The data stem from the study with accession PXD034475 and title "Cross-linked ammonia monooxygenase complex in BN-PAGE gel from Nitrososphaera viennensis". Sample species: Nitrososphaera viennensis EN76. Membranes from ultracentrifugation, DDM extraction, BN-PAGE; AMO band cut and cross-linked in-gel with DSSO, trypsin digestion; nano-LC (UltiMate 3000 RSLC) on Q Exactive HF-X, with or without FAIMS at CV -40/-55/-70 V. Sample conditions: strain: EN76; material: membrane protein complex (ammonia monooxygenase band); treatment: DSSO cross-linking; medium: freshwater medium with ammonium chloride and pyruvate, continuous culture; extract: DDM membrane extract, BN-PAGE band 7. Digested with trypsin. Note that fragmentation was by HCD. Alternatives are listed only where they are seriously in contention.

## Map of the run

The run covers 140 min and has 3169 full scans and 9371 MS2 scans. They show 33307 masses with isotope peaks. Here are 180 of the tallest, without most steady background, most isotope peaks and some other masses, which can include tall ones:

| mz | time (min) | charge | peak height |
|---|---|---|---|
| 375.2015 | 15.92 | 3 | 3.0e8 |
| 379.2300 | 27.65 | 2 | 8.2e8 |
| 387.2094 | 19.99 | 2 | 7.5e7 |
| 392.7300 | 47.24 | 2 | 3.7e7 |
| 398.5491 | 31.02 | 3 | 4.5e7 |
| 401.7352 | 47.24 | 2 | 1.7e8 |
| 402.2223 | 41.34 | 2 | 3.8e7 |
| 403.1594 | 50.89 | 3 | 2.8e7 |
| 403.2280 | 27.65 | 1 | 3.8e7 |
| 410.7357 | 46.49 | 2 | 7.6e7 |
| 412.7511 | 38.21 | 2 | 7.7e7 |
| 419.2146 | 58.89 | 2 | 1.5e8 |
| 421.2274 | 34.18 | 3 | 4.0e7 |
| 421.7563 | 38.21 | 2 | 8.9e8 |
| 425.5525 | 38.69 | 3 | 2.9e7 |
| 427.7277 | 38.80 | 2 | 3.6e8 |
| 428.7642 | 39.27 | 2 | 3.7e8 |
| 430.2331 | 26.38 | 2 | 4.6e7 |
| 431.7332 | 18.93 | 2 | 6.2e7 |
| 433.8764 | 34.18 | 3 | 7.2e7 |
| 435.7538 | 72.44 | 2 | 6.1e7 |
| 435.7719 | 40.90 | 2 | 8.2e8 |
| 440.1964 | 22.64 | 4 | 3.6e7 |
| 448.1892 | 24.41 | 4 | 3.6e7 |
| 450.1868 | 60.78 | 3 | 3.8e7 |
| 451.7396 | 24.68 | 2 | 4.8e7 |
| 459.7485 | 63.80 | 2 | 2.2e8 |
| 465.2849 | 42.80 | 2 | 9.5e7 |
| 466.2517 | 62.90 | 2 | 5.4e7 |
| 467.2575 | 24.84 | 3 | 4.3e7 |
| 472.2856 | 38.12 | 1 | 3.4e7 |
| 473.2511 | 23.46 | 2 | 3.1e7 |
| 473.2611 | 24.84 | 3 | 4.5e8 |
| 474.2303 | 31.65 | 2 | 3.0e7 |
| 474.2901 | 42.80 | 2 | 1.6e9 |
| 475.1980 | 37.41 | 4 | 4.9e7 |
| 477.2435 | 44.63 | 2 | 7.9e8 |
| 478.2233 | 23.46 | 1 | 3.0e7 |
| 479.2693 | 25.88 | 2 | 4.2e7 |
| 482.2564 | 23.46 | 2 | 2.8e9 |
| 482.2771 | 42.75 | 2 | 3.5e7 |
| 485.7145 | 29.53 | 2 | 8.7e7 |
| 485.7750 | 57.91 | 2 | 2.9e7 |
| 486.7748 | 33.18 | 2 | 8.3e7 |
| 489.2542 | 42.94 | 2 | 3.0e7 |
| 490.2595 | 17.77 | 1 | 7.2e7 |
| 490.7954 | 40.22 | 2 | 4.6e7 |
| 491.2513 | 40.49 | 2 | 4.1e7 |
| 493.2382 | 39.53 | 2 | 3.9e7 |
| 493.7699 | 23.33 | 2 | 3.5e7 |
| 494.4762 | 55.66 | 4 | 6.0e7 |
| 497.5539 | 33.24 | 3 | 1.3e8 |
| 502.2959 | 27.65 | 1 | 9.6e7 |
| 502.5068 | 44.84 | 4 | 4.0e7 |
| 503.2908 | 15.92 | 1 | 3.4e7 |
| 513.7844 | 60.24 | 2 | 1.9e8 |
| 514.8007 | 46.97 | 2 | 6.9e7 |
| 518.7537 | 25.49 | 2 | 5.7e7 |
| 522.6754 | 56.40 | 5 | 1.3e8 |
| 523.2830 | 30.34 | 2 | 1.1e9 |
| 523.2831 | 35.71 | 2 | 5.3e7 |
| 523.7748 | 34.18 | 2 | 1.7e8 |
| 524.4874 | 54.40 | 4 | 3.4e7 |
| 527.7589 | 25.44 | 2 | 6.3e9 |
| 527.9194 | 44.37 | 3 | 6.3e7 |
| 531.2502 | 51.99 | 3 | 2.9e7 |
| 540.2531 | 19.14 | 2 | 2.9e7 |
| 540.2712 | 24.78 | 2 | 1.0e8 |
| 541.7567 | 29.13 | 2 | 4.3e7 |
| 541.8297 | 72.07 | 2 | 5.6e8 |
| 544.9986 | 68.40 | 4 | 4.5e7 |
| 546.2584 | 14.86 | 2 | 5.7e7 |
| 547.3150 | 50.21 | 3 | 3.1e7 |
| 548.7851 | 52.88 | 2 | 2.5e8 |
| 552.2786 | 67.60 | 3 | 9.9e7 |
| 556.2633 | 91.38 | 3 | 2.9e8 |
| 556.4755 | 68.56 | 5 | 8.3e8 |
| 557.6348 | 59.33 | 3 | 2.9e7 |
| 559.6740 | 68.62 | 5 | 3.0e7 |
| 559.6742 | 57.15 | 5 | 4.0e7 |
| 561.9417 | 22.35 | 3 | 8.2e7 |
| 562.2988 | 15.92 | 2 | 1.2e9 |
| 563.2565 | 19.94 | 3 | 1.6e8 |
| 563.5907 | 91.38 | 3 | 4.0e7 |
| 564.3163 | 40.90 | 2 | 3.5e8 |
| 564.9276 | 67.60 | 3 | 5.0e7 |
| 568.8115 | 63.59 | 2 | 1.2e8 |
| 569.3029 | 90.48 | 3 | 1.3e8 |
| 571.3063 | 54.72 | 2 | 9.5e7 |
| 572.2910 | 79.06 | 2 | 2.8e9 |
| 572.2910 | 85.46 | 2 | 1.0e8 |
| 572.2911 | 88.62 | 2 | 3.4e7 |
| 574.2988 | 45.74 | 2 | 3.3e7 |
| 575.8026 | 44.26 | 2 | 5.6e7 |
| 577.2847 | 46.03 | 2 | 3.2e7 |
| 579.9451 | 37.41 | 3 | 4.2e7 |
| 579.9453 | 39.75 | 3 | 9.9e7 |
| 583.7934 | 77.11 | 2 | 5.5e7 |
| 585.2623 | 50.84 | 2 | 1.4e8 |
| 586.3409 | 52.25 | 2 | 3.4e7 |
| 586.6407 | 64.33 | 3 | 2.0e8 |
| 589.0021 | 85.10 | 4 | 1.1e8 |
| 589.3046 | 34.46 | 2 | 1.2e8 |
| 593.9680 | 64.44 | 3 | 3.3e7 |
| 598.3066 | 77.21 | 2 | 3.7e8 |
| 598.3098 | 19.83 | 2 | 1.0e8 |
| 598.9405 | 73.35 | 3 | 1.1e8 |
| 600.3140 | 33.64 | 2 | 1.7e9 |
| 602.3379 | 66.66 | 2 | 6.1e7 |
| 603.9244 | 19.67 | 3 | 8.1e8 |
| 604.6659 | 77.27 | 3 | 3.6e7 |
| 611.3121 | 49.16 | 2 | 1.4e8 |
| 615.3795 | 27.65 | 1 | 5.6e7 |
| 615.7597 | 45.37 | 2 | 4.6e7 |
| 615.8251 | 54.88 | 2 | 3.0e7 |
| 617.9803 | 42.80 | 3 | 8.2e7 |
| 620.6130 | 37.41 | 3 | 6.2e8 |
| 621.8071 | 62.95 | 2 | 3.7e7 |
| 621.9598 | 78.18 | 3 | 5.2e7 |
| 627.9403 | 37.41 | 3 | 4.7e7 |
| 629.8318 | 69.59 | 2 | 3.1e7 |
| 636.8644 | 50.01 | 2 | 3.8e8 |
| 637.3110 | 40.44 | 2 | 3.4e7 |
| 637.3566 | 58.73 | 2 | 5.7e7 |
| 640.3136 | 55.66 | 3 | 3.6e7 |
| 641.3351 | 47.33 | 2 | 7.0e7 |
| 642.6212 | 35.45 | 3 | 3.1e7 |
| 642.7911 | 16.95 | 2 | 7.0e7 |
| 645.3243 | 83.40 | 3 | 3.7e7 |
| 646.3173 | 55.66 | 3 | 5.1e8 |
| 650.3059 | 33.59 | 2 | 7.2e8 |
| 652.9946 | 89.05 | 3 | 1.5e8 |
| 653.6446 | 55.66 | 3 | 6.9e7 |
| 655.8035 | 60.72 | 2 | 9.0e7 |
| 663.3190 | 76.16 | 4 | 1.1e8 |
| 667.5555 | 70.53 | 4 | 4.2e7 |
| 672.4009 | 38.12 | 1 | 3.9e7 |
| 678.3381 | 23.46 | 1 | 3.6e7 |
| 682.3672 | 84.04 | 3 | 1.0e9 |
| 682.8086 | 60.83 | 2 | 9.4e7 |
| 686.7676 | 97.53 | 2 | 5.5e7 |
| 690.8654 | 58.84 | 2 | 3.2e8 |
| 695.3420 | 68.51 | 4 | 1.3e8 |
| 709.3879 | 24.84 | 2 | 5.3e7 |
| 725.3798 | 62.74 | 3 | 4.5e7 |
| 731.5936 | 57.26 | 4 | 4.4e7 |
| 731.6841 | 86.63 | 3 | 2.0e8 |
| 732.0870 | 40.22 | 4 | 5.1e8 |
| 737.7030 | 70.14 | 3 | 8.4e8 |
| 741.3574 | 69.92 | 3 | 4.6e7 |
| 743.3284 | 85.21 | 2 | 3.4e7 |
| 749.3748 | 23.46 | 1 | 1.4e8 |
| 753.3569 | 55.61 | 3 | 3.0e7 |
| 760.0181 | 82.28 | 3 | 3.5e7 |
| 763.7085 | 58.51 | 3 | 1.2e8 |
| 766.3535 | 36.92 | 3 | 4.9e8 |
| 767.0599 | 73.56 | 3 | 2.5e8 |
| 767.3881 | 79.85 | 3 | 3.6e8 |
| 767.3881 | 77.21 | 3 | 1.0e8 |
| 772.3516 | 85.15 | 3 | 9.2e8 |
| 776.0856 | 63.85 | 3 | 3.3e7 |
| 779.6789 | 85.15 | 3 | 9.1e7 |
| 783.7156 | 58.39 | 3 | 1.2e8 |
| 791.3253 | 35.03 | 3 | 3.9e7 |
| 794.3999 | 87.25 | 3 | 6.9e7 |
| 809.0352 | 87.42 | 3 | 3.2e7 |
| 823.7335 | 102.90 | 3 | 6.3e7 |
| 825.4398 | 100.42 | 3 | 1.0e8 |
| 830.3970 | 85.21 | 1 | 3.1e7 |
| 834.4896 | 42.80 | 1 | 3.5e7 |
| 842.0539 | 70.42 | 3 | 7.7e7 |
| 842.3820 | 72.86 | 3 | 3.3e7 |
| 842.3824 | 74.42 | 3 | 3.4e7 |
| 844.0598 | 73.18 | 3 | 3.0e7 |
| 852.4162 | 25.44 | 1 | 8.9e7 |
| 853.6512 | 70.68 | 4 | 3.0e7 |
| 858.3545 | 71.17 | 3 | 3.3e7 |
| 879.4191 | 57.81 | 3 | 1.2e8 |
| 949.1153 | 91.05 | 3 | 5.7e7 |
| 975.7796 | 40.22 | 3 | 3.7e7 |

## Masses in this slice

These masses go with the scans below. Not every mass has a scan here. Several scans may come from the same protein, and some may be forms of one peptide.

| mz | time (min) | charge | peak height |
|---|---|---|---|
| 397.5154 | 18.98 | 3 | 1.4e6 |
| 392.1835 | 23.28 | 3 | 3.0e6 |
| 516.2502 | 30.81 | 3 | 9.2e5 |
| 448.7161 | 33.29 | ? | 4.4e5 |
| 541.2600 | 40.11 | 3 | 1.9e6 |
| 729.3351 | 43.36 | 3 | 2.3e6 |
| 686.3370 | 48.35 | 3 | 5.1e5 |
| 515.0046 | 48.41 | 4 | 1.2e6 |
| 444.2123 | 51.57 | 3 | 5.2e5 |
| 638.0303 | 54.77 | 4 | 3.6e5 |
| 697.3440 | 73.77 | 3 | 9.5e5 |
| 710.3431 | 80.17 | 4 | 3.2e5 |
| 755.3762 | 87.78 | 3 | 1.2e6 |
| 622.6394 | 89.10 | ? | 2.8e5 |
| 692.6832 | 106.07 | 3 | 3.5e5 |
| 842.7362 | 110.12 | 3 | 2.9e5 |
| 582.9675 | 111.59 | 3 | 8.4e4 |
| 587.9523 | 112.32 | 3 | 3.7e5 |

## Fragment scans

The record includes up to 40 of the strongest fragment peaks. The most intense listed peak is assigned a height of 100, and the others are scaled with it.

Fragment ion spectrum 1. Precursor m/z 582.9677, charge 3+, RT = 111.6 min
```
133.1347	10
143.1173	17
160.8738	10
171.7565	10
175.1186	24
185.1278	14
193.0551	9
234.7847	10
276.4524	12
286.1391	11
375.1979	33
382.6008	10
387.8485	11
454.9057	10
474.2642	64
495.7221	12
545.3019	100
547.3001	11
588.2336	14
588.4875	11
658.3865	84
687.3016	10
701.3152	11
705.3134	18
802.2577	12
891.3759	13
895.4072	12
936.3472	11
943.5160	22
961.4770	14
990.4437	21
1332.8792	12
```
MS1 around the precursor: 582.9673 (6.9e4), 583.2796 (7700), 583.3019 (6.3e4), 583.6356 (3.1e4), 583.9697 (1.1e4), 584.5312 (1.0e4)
Likeliest peptide: ELSEM[Oxidation]VVDAVLAVAER
Estimated confidence: very strong, 99%
Protein: Archaeal thermosome (ths4, A0A060HLU1)
Fragment annotation: 175.12 = y_1 | 185.13 = internal LA | 286.14 = internal VDA | 375.20 = y_3 | 474.26 = y_4 | 545.30 = y_5 | 588.23 = b_5-H2O | 658.39 = y_6 | 687.30 = b_6-H2O | 705.31 = b_6 | 943.52 = y_9 | 990.44 = b_9

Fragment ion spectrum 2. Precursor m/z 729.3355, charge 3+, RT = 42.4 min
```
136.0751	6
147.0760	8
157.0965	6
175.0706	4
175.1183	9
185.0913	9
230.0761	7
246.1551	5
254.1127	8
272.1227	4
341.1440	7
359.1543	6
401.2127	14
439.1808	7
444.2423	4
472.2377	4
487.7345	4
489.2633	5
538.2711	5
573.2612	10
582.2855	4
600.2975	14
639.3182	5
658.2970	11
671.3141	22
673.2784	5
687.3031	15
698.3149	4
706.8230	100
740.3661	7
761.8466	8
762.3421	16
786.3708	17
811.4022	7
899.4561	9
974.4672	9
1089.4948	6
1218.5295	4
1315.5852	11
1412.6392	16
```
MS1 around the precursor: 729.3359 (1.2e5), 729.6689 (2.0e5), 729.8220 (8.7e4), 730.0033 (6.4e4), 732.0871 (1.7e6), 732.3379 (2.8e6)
Likeliest peptide: SSPSSSLQPPEDYATTHPER
Estimated confidence: very strong, 99%
Protein: tRNA (guanine(46)-N(7))-methyltransferase (NVIE_015460, A0A060HKM2)
Fragment annotation: 136.08 = imm Y | 147.08 = a_2 | 157.10 = internal SP-CO | 175.07 = b_2 | 175.12 = y_1 | 185.09 = internal SP | 254.11 = b_3-H2O | 272.12 = b_3 | 341.14 = b_4-H2O | 359.15 = b_4 | 401.21 = y_3 | 439.18 = internal PPED | 472.24 = internal PSSSL | 487.73 = y_8++ | 538.27 = y_4 | 600.30 = internal PSSSLQ | 639.32 = y_5 | 658.30 = y_11++ | 671.31 = y_18+++ | 673.28 = internal PPEDYA | 698.31 = y_12-NH3++ | 706.82 = y_12++ | 740.37 = y_6 | 761.85 = y_13-H2O++ | 762.34 = y_13-NH3++ | 811.40 = y_7 | 974.47 = y_8 | 1089.49 = y_9 | 1218.53 = y_10 | 1315.59 = y_11 | 1412.64 = y_12

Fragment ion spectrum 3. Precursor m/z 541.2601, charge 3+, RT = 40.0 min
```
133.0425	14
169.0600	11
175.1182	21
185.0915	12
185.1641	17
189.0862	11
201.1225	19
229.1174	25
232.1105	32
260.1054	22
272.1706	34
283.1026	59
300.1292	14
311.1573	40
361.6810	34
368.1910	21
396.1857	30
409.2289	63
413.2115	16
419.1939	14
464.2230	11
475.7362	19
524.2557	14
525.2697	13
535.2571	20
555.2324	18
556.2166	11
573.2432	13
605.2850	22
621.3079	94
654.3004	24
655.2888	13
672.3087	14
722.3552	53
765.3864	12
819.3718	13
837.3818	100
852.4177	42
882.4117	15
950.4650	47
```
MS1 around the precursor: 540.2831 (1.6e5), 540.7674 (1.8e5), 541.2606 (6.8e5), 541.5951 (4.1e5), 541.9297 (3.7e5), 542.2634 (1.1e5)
Likeliest peptide: QGNLC[Carbamidomethyl]VIDTPDHPR
Estimated confidence: very strong, 99%
Protein: Uncharacterized protein (NVIE_005870, A0A060HDJ7)
Fragment annotation: 133.04 = imm C(cam) | 169.06 = b_2-NH3 | 175.12 = y_1 | 201.12 = internal ID-CO | 229.12 = internal ID | 232.11 = internal C[Carbamidomethyl]V-CO | 260.11 = internal C[Carbamidomethyl]V | 272.17 = y_2 | 283.10 = b_3-NH3 | 300.13 = b_3 | 311.16 = y_5++ | 361.68 = y_6++ | 396.19 = b_4-NH3 | 409.23 = y_3 | 413.21 = b_4 | 419.19 = y_7++ | 475.74 = y_8++ | 524.26 = y_4 | 525.27 = y_9++ | 535.26 = prec-H2O+++ | 555.23 = b_5-H2O | 556.22 = b_5-NH3 | 573.24 = b_5 | 605.29 = y_10++ | 621.31 = y_5 | 654.30 = b_6-H2O | 655.29 = b_6-NH3 | 672.31 = b_6 | 722.36 = y_6 | 819.37 = y_7-H2O | 837.38 = y_7 | 882.41 = b_8-H2O | 950.47 = y_8

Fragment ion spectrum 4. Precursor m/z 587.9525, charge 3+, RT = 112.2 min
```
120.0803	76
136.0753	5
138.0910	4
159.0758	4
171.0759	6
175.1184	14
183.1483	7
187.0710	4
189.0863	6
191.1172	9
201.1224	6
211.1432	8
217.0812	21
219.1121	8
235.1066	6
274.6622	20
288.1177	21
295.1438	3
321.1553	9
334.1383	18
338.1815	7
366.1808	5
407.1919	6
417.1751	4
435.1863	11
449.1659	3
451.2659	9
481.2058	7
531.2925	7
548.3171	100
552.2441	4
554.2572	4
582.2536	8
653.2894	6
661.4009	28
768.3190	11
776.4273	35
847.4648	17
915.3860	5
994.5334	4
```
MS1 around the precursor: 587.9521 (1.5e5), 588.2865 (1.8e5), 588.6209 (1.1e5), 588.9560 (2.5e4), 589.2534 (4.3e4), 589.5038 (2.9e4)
Likeliest peptide: TDAFFADFADLPLYR
Estimated confidence: very strong, 99%
Protein: tRNA (guanine(46)-N(7))-methyltransferase (NVIE_015460, A0A060HKM2)
Fragment annotation: 120.08 = imm F | 136.08 = imm Y | 159.08 = internal DA-CO | 175.12 = y_1 | 183.15 = internal LP-CO | 187.07 = internal DA | 189.09 = a_2 | 191.12 = internal AF-CO | 211.14 = internal LP | 217.08 = b_2 | 219.11 = internal AF | 274.66 = y_4++ | 288.12 = b_3 | 295.14 = internal FF | 321.16 = y_2-NH3 | 334.14 = internal DAF | 338.18 = y_2 | 366.18 = internal AFF | 407.19 = a_4 | 417.18 = b_4-H2O | 435.19 = b_4 | 449.17 = internal DFAD | 451.27 = y_3 | 481.21 = internal DAFF | 531.29 = y_4-NH3 | 548.32 = y_4 | 554.26 = a_5 | 582.25 = b_5 | 653.29 = b_6 | 661.40 = y_5 | 768.32 = b_7 | 776.43 = y_6 | 847.46 = y_7 | 915.39 = b_8 | 994.53 = y_8

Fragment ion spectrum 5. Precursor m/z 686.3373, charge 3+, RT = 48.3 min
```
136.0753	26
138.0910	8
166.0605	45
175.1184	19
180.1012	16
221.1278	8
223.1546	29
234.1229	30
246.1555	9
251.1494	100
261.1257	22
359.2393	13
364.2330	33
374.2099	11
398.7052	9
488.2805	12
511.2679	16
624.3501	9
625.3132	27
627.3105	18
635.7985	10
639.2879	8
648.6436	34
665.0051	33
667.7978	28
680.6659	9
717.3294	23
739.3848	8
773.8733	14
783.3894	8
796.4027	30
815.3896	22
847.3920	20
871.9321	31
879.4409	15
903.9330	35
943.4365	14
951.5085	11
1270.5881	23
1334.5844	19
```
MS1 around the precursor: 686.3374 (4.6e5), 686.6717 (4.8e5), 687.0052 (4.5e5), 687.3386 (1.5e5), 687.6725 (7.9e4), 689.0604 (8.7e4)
Likeliest peptide: IHLM[Oxidation]LVGGNYM[Oxidation]GNHELAR
Estimated confidence: very strong, 99%
Protein: Uncharacterized protein (NVIE_014250, A0A060HK41)
Fragment annotation: 136.08 = imm Y | 175.12 = y_1 | 223.15 = a_2 | 246.16 = y_2 | 251.15 = b_2 | 261.13 = internal LM[Oxidation] | 359.24 = y_3 | 364.23 = b_3 | 374.21 = internal LM[Oxidation]L | 398.71 = y_7++ | 488.28 = y_4 | 511.27 = b_4 | 624.35 = b_5 | 635.80 = y_12-CH4SO++ | 639.29 = y_11++ | 648.64 = y_17+++ | 665.01 = prec-CH4SO+++ | 667.80 = y_12++ | 680.67 = prec-NH3+++ | 717.33 = y_13++ | 739.38 = y_6 | 773.87 = y_14++ | 796.40 = y_7 | 815.39 = y_15-CH4SO++ | 847.39 = y_15++ | 871.93 = y_16-CH4SO++ | 879.44 = y_8-CH4SO | 903.93 = y_16++ | 943.44 = y_8 | 951.51 = b_9 | 1270.59 = y_12-CH4SO | 1334.58 = y_12

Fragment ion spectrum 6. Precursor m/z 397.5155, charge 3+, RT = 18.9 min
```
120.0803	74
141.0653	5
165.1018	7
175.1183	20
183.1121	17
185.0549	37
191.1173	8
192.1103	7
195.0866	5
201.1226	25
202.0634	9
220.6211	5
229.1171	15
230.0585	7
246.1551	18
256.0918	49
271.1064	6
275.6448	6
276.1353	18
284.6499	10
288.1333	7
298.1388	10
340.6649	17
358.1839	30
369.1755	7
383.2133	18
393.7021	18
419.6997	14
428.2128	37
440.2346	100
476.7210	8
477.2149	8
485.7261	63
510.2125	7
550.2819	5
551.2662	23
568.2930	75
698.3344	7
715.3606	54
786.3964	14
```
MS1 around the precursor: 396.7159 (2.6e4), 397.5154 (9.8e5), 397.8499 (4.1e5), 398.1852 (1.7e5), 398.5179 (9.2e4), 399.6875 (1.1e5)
Likeliest peptide: no peptide assigned

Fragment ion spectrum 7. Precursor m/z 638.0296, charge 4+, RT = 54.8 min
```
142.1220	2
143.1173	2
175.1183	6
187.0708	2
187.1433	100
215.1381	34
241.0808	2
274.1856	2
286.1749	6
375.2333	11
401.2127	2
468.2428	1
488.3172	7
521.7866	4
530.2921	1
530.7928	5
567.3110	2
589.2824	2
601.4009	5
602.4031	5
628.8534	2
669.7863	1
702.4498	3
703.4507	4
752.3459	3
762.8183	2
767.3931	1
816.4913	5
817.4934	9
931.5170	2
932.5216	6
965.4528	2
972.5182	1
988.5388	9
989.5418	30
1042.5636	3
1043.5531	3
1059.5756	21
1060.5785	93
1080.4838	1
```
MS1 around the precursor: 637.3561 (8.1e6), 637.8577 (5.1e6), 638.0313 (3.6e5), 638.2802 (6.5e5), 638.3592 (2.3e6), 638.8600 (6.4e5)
Likeliest peptide: APAEVVAEEEGEEEDGGVYYNHR
Estimated confidence: strong, 90%
Protein: Putative arsenical pump membrane protein (arsB, A0A060HP29)
Fragment annotation: 175.12 = y_1 | 468.24 = b_5 | 567.31 = b_6 | 589.28 = y_4 | 669.79 = y_11++ | 752.35 = y_5 | 762.82 = y_13++ | 767.39 = b_8 | 965.45 = y_8 | 1080.48 = y_9

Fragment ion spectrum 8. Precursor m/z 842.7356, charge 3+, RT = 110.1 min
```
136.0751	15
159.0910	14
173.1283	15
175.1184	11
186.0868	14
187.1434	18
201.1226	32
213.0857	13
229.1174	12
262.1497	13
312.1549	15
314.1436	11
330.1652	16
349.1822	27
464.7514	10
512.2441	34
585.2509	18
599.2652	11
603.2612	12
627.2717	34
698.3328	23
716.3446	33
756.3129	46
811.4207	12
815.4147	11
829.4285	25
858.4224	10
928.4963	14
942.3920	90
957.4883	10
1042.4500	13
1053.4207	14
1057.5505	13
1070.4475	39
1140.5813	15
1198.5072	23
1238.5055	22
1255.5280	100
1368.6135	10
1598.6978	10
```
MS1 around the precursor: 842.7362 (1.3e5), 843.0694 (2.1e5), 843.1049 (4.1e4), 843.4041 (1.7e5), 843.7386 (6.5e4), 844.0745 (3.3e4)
Likeliest peptide: ISADETVLVETIGQQWEDYSSR
Estimated confidence: very strong, 99%
Protein: Uncharacterized protein (NVIE_017570, A0A060HLC3)
Fragment annotation: 136.08 = imm Y | 159.09 = imm W | 173.13 = a_2 | 175.12 = y_1 | 186.09 = internal GQ | 201.12 = b_2 | 229.12 = internal VE | 262.15 = y_2 | 312.15 = internal ETV-H2O | 314.14 = internal GQQ | 330.17 = internal ETV | 349.18 = y_3 | 512.24 = y_4 | 599.27 = b_6-H2O | 627.27 = y_5 | 698.33 = b_7-H2O | 716.34 = b_7 | 756.31 = y_6 | 811.42 = b_8-H2O | 829.43 = b_8 | 928.50 = b_9 | 942.39 = y_7 | 1053.42 = y_8-NH3 | 1070.45 = y_8 | 1140.58 = b_11-H2O | 1198.51 = y_9 | 1238.51 = y_10-NH3 | 1255.53 = y_10 | 1368.61 = y_11 | 1598.70 = y_13

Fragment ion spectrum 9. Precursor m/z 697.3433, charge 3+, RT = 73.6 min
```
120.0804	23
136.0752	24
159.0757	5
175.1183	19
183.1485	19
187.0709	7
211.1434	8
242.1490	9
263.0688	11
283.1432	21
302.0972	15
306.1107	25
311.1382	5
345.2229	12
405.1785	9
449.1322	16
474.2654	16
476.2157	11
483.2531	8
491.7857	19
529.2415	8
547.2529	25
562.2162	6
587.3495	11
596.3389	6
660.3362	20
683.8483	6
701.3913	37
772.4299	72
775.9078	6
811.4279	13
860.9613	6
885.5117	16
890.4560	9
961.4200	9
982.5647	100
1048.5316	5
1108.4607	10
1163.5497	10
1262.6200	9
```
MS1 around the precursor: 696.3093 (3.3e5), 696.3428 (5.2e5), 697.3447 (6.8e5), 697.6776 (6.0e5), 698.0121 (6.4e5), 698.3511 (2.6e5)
Likeliest peptide: TGM[Oxidation]VAAIGEDM[Oxidation]PLANIEAVR
Estimated confidence: very strong, 99%
Protein: PfkB family carbohydrate kinase (NVIE_017270, A0A060HKJ0)
Fragment annotation: 159.08 = b_2 | 175.12 = y_1 | 183.15 = internal PL-CO | 187.07 = internal GE | 211.14 = internal PL | 242.15 = internal VAA | 263.07 = internal DM[Oxidation] | 302.10 = internal GED | 306.11 = b_3 | 345.22 = y_3 | 405.18 = b_4 | 449.13 = internal GEDM[Oxidation] | 474.27 = y_4 | 476.22 = b_5 | 483.25 = b_6-CH4SO | 491.79 = y_9++ | 529.24 = b_6-H2O | 547.25 = b_6 | 587.35 = y_5 | 596.34 = b_7-CH4SO | 660.34 = b_7 | 701.39 = y_6 | 772.43 = y_7 | 885.51 = y_8 | 961.42 = b_10 | 982.56 = y_9 | 1108.46 = b_11

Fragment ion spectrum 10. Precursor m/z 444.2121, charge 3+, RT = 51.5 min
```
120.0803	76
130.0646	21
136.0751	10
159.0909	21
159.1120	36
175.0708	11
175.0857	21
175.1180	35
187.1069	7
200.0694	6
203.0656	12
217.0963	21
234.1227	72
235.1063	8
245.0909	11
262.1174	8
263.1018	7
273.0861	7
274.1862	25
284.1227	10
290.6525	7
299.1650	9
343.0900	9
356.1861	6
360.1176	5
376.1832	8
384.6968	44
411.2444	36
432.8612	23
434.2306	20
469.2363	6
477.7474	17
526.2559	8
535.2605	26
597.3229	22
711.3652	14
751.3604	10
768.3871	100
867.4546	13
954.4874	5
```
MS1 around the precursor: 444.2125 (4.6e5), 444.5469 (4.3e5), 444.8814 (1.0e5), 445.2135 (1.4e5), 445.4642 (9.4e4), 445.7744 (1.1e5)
Likeliest peptide: NFDSVGNWHVR
Estimated confidence: very strong, 99%
Protein: Radical SAM domain protein (NVIE_007540, A0A060HP57)
Fragment annotation: 120.08 = imm F | 159.09 = imm W | 159.11 = internal SV-CO | 175.07 = internal DS-CO | 175.12 = y_1 | 187.11 = internal SV | 203.07 = internal DS | 234.12 = a_2 | 235.11 = internal FD-CO | 245.09 = b_2-NH3 | 262.12 = b_2 | 263.10 = internal FD | 274.19 = y_2 | 290.65 = y_4-NH3++ | 299.17 = y_4++ | 356.19 = y_5++ | 360.12 = b_3-NH3 | 376.18 = y_6-NH3++ | 384.70 = y_6++ | 411.24 = y_3 | 434.23 = y_7++ | 469.24 = y_8-NH3++ | 477.75 = y_8++ | 526.26 = y_9-H2O++ | 535.26 = y_9++ | 597.32 = y_4 | 711.37 = y_5 | 751.36 = y_6-NH3 | 768.39 = y_6 | 867.45 = y_7 | 954.49 = y_8

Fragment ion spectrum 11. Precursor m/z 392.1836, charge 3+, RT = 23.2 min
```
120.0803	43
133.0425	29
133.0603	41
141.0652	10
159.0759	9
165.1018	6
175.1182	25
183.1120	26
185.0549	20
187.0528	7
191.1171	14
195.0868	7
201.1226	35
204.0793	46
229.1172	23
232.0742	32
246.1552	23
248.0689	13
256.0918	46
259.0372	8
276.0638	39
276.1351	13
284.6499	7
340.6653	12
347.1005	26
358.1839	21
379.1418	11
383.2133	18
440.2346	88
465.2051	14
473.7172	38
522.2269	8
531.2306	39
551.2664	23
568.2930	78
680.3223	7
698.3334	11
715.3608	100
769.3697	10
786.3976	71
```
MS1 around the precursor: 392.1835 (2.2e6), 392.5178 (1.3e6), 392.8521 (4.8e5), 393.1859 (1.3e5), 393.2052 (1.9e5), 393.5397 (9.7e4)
Likeliest peptide: LDC[Carbamidomethyl]AFQGHAR
Estimated confidence: very strong, 99%
Protein: CoA-binding protein (NVIE_003120, A0A060HMT2)
Fragment annotation: 120.08 = imm F | 133.04 = imm C(cam) | 175.12 = y_1 | 195.09 = internal GH | 201.12 = a_2 | 204.08 = internal C[Carbamidomethyl]A-CO | 229.12 = b_2 | 232.07 = internal C[Carbamidomethyl]A | 246.16 = y_2 | 248.07 = internal DC[Carbamidomethyl]-CO | 276.06 = internal DC[Carbamidomethyl] | 276.14 = y_5-NH3++ | 284.65 = y_5++ | 347.10 = internal DC[Carbamidomethyl]A | 358.18 = y_6++ | 379.14 = internal C[Carbamidomethyl]AF | 383.21 = y_3 | 440.23 = y_4 | 473.72 = y_8++ | 522.23 = y_9-H2O++ | 531.23 = y_9++ | 551.27 = y_5-NH3 | 568.29 = y_5 | 698.33 = y_6-NH3 | 715.36 = y_6 | 769.37 = y_7-NH3 | 786.40 = y_7

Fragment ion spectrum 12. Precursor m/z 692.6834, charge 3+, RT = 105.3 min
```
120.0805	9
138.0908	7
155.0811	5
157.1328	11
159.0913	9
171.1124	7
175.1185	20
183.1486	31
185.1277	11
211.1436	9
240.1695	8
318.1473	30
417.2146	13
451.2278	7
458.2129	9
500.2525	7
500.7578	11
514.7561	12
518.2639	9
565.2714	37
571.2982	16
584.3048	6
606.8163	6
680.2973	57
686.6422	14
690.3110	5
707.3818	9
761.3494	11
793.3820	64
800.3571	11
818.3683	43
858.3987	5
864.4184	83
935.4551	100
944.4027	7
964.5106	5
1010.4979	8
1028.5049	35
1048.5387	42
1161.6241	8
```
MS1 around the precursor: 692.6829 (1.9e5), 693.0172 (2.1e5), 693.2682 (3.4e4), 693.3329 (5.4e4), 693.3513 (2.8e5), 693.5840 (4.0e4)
Likeliest peptide: VAM[Oxidation]VTN[Deamidated]GAGPIIAAIDNFER
Estimated confidence: strong, 95%
Protein: CoA-binding protein (NVIE_003120, A0A060HMT2)
Fragment annotation: 120.08 = imm F | 155.08 = internal GP | 157.13 = internal IA-CO | 171.11 = b_2 | 175.12 = y_1 | 183.15 = internal PI-CO | 185.13 = internal IA | 211.14 = internal PI | 318.15 = b_3 | 417.21 = b_4 | 451.23 = y_3 | 500.25 = b_5-H2O | 518.26 = b_5 | 565.27 = y_4 | 680.30 = y_5 | 690.31 = b_7 | 761.35 = b_8 | 793.38 = y_6 | 800.36 = b_9-H2O | 818.37 = b_9 | 864.42 = y_7 | 935.46 = y_8 | 964.51 = b_11-CH4SO | 1010.50 = b_11-H2O | 1028.50 = b_11 | 1048.54 = y_9 | 1161.62 = y_10

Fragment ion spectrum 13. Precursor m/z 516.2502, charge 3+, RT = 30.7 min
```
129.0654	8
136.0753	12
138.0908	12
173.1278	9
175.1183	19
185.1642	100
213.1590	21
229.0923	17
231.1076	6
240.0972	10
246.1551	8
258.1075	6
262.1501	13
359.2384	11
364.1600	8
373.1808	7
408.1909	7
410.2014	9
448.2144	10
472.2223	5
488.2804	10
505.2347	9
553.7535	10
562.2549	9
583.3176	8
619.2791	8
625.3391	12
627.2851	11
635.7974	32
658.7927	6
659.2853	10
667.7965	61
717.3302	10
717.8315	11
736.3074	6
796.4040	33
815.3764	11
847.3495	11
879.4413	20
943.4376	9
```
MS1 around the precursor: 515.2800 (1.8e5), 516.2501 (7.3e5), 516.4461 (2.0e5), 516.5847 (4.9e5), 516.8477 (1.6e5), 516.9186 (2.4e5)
Compared with scan 5, this peptide measures about 510.26 Da lighter. The peaks in common include scan 5's y_1, y_2, y_3, y_4, y_7, y_8, y_12++ and y_13++.
Likeliest peptide: LVGGNYM[Oxidation]GNHELAR
Estimated confidence: very strong, 99%
Protein: Uncharacterized protein (NVIE_014250, A0A060HK41)
Fragment annotation: 136.08 = imm Y | 175.12 = y_1 | 185.16 = a_2 | 213.16 = b_2 | 229.09 = internal GGN | 246.16 = y_2 | 359.24 = y_3 | 472.22 = y_8++ | 488.28 = y_4 | 553.75 = y_9++ | 625.34 = y_5 | 635.80 = y_12-CH4SO++ | 658.79 = y_12-H2O++ | 659.29 = y_12-NH3++ | 667.80 = y_12++ | 717.33 = y_13++ | 717.83 = y_13++ isotope | 796.40 = y_7 | 879.44 = y_8-CH4SO | 943.44 = y_8

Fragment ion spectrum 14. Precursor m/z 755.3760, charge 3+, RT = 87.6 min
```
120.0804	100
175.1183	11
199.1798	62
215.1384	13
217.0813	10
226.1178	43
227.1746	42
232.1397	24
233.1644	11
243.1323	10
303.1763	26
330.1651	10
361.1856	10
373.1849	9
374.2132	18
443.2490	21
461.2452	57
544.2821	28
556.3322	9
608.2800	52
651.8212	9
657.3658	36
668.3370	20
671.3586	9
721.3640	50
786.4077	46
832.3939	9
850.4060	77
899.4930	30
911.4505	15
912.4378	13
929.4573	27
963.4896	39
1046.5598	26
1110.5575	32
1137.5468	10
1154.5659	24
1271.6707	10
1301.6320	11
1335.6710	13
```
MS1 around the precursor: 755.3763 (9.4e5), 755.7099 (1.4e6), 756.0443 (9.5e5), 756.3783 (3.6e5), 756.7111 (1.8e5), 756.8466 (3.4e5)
Likeliest peptide: ILTDIDGNSPQFLELM[Oxidation]SAAGR
Estimated confidence: very strong, 99%
Protein: tRNA (guanine(46)-N(7))-methyltransferase (NVIE_015460, A0A060HKM2)
Fragment annotation: 120.08 = imm F | 175.12 = y_1 | 199.18 = a_2 | 215.14 = internal LT | 217.08 = internal TD | 226.12 = internal PQ | 227.17 = b_2 | 232.14 = y_2 | 243.13 = internal LE | 303.18 = y_3 | 330.17 = internal LTD | 361.19 = y_7++ | 373.18 = internal PQF | 374.21 = y_4 | 443.25 = b_4 | 461.25 = y_5 | 544.28 = y_6-CH4SO | 556.33 = b_5 | 608.28 = y_6 | 657.37 = y_7-CH4SO | 668.34 = y_12++ | 671.36 = b_6 | 721.36 = y_7 | 786.41 = y_8-CH4SO | 832.39 = y_8-H2O | 850.41 = y_8 | 899.49 = y_9-CH4SO | 929.46 = b_9 | 963.49 = y_9 | 1046.56 = y_10-CH4SO | 1110.56 = y_10 | 1137.55 = b_11-NH3 | 1154.57 = b_11 | 1271.67 = y_12-CH4SO | 1301.63 = b_12 | 1335.67 = y_12

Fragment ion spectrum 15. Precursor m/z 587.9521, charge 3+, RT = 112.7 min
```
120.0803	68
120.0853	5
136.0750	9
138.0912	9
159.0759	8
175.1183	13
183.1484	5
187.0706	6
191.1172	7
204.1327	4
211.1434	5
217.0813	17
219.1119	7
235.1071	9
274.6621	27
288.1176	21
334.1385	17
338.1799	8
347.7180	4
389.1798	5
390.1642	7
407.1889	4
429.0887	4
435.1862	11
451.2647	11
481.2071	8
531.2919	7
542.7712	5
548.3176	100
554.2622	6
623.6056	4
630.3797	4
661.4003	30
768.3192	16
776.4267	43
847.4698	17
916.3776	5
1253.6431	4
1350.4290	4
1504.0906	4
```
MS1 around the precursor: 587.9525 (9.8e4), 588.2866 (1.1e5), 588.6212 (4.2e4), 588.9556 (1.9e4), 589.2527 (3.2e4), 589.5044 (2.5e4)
Same precursor as scan 4. The peaks in common include scan 4's y_1, y_2, y_3, y_4, y_4++, y_5, y_6 and y_7.
Likeliest peptide: TDAFFADFADLPLYR
Estimated confidence: very strong, 99%
Protein: tRNA (guanine(46)-N(7))-methyltransferase (NVIE_015460, A0A060HKM2)
Fragment annotation: 120.08 = imm F | 136.08 = imm Y | 159.08 = internal DA-CO | 175.12 = y_1 | 183.15 = internal LP-CO | 187.07 = internal DA | 191.12 = internal AF-CO | 211.14 = internal LP | 217.08 = b_2 | 219.11 = internal AF | 274.66 = y_4++ | 288.12 = b_3 | 334.14 = internal DAF | 338.18 = y_2 | 407.19 = a_4 | 435.19 = b_4 | 451.26 = y_3 | 481.21 = internal DAFF | 531.29 = y_4-NH3 | 548.32 = y_4 | 661.40 = y_5 | 768.32 = b_7 | 776.43 = y_6 | 847.47 = y_7

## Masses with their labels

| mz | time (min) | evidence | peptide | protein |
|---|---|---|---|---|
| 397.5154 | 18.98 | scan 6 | unknown | - |
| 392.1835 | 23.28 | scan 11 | LDC[Carbamidomethyl]AFQGHAR | CoA-binding protein (A0A060HMT2) |
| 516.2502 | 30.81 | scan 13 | LVGGNYM[Oxidation]GNHELAR | Uncharacterized protein (A0A060HK41) |
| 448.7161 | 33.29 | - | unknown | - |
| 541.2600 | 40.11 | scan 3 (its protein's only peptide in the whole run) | QGNLC[Carbamidomethyl]VIDTPDHPR | Uncharacterized protein (A0A060HDJ7) (rests on one peptide) |
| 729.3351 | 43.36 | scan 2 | SSPSSSLQPPEDYATTHPER | tRNA (guanine(46)-N(7))-methyltransferase (A0A060HKM2) |
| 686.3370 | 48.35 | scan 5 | IHLM[Oxidation]LVGGNYM[Oxidation]GNHELAR | Uncharacterized protein (A0A060HK41) |
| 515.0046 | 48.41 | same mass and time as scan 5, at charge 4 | IHLM[Oxidation]LVGGNYM[Oxidation]GNHELAR | Uncharacterized protein (A0A060HK41) |
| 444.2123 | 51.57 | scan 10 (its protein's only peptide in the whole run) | NFDSVGNWHVR | Radical SAM domain protein (A0A060HP57) (rests on one peptide) |
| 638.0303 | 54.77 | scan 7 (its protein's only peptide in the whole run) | APAEVVAEEEGEEEDGGVYYNHR | arsB (rests on one peptide) |
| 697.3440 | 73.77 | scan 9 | TGM[Oxidation]VAAIGEDM[Oxidation]PLANIEAVR | PfkB family carbohydrate kinase (A0A060HKJ0) |
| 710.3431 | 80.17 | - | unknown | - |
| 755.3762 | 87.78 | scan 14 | ILTDIDGNSPQFLELM[Oxidation]SAAGR | tRNA (guanine(46)-N(7))-methyltransferase (A0A060HKM2) |
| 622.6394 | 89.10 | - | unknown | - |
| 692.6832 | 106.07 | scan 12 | VAM[Oxidation]VTN[Deamidated]GAGPIIAAIDNFER | CoA-binding protein (A0A060HMT2) |
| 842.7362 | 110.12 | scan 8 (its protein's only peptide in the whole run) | ISADETVLVETIGQQWEDYSSR | Uncharacterized protein (A0A060HLC3) (rests on one peptide) |
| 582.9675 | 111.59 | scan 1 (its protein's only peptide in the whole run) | ELSEM[Oxidation]VVDAVLAVAER | ths4 (rests on one peptide) |
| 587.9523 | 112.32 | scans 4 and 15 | TDAFFADFADLPLYR | tRNA (guanine(46)-N(7))-methyltransferase (A0A060HKM2) |

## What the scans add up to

- Scans 2, 4, 14 and 15: 3 peptides of tRNA (guanine(46)-N(7))-methyltransferase (NVIE_015460, A0A060HKM2). These scans cover residues 434-453, 546-560 and 716-736 of its 778 residues.
- Scans 5 and 13: 2 peptides of Uncharacterized protein (NVIE_014250, A0A060HK41). These scans cover residues 51-68 of its 301 residues.
- Scans 11 and 12: 2 peptides of CoA-binding protein (NVIE_003120, A0A060HMT2). These scans cover residues 389-398 and 552-571 of its 707 residues.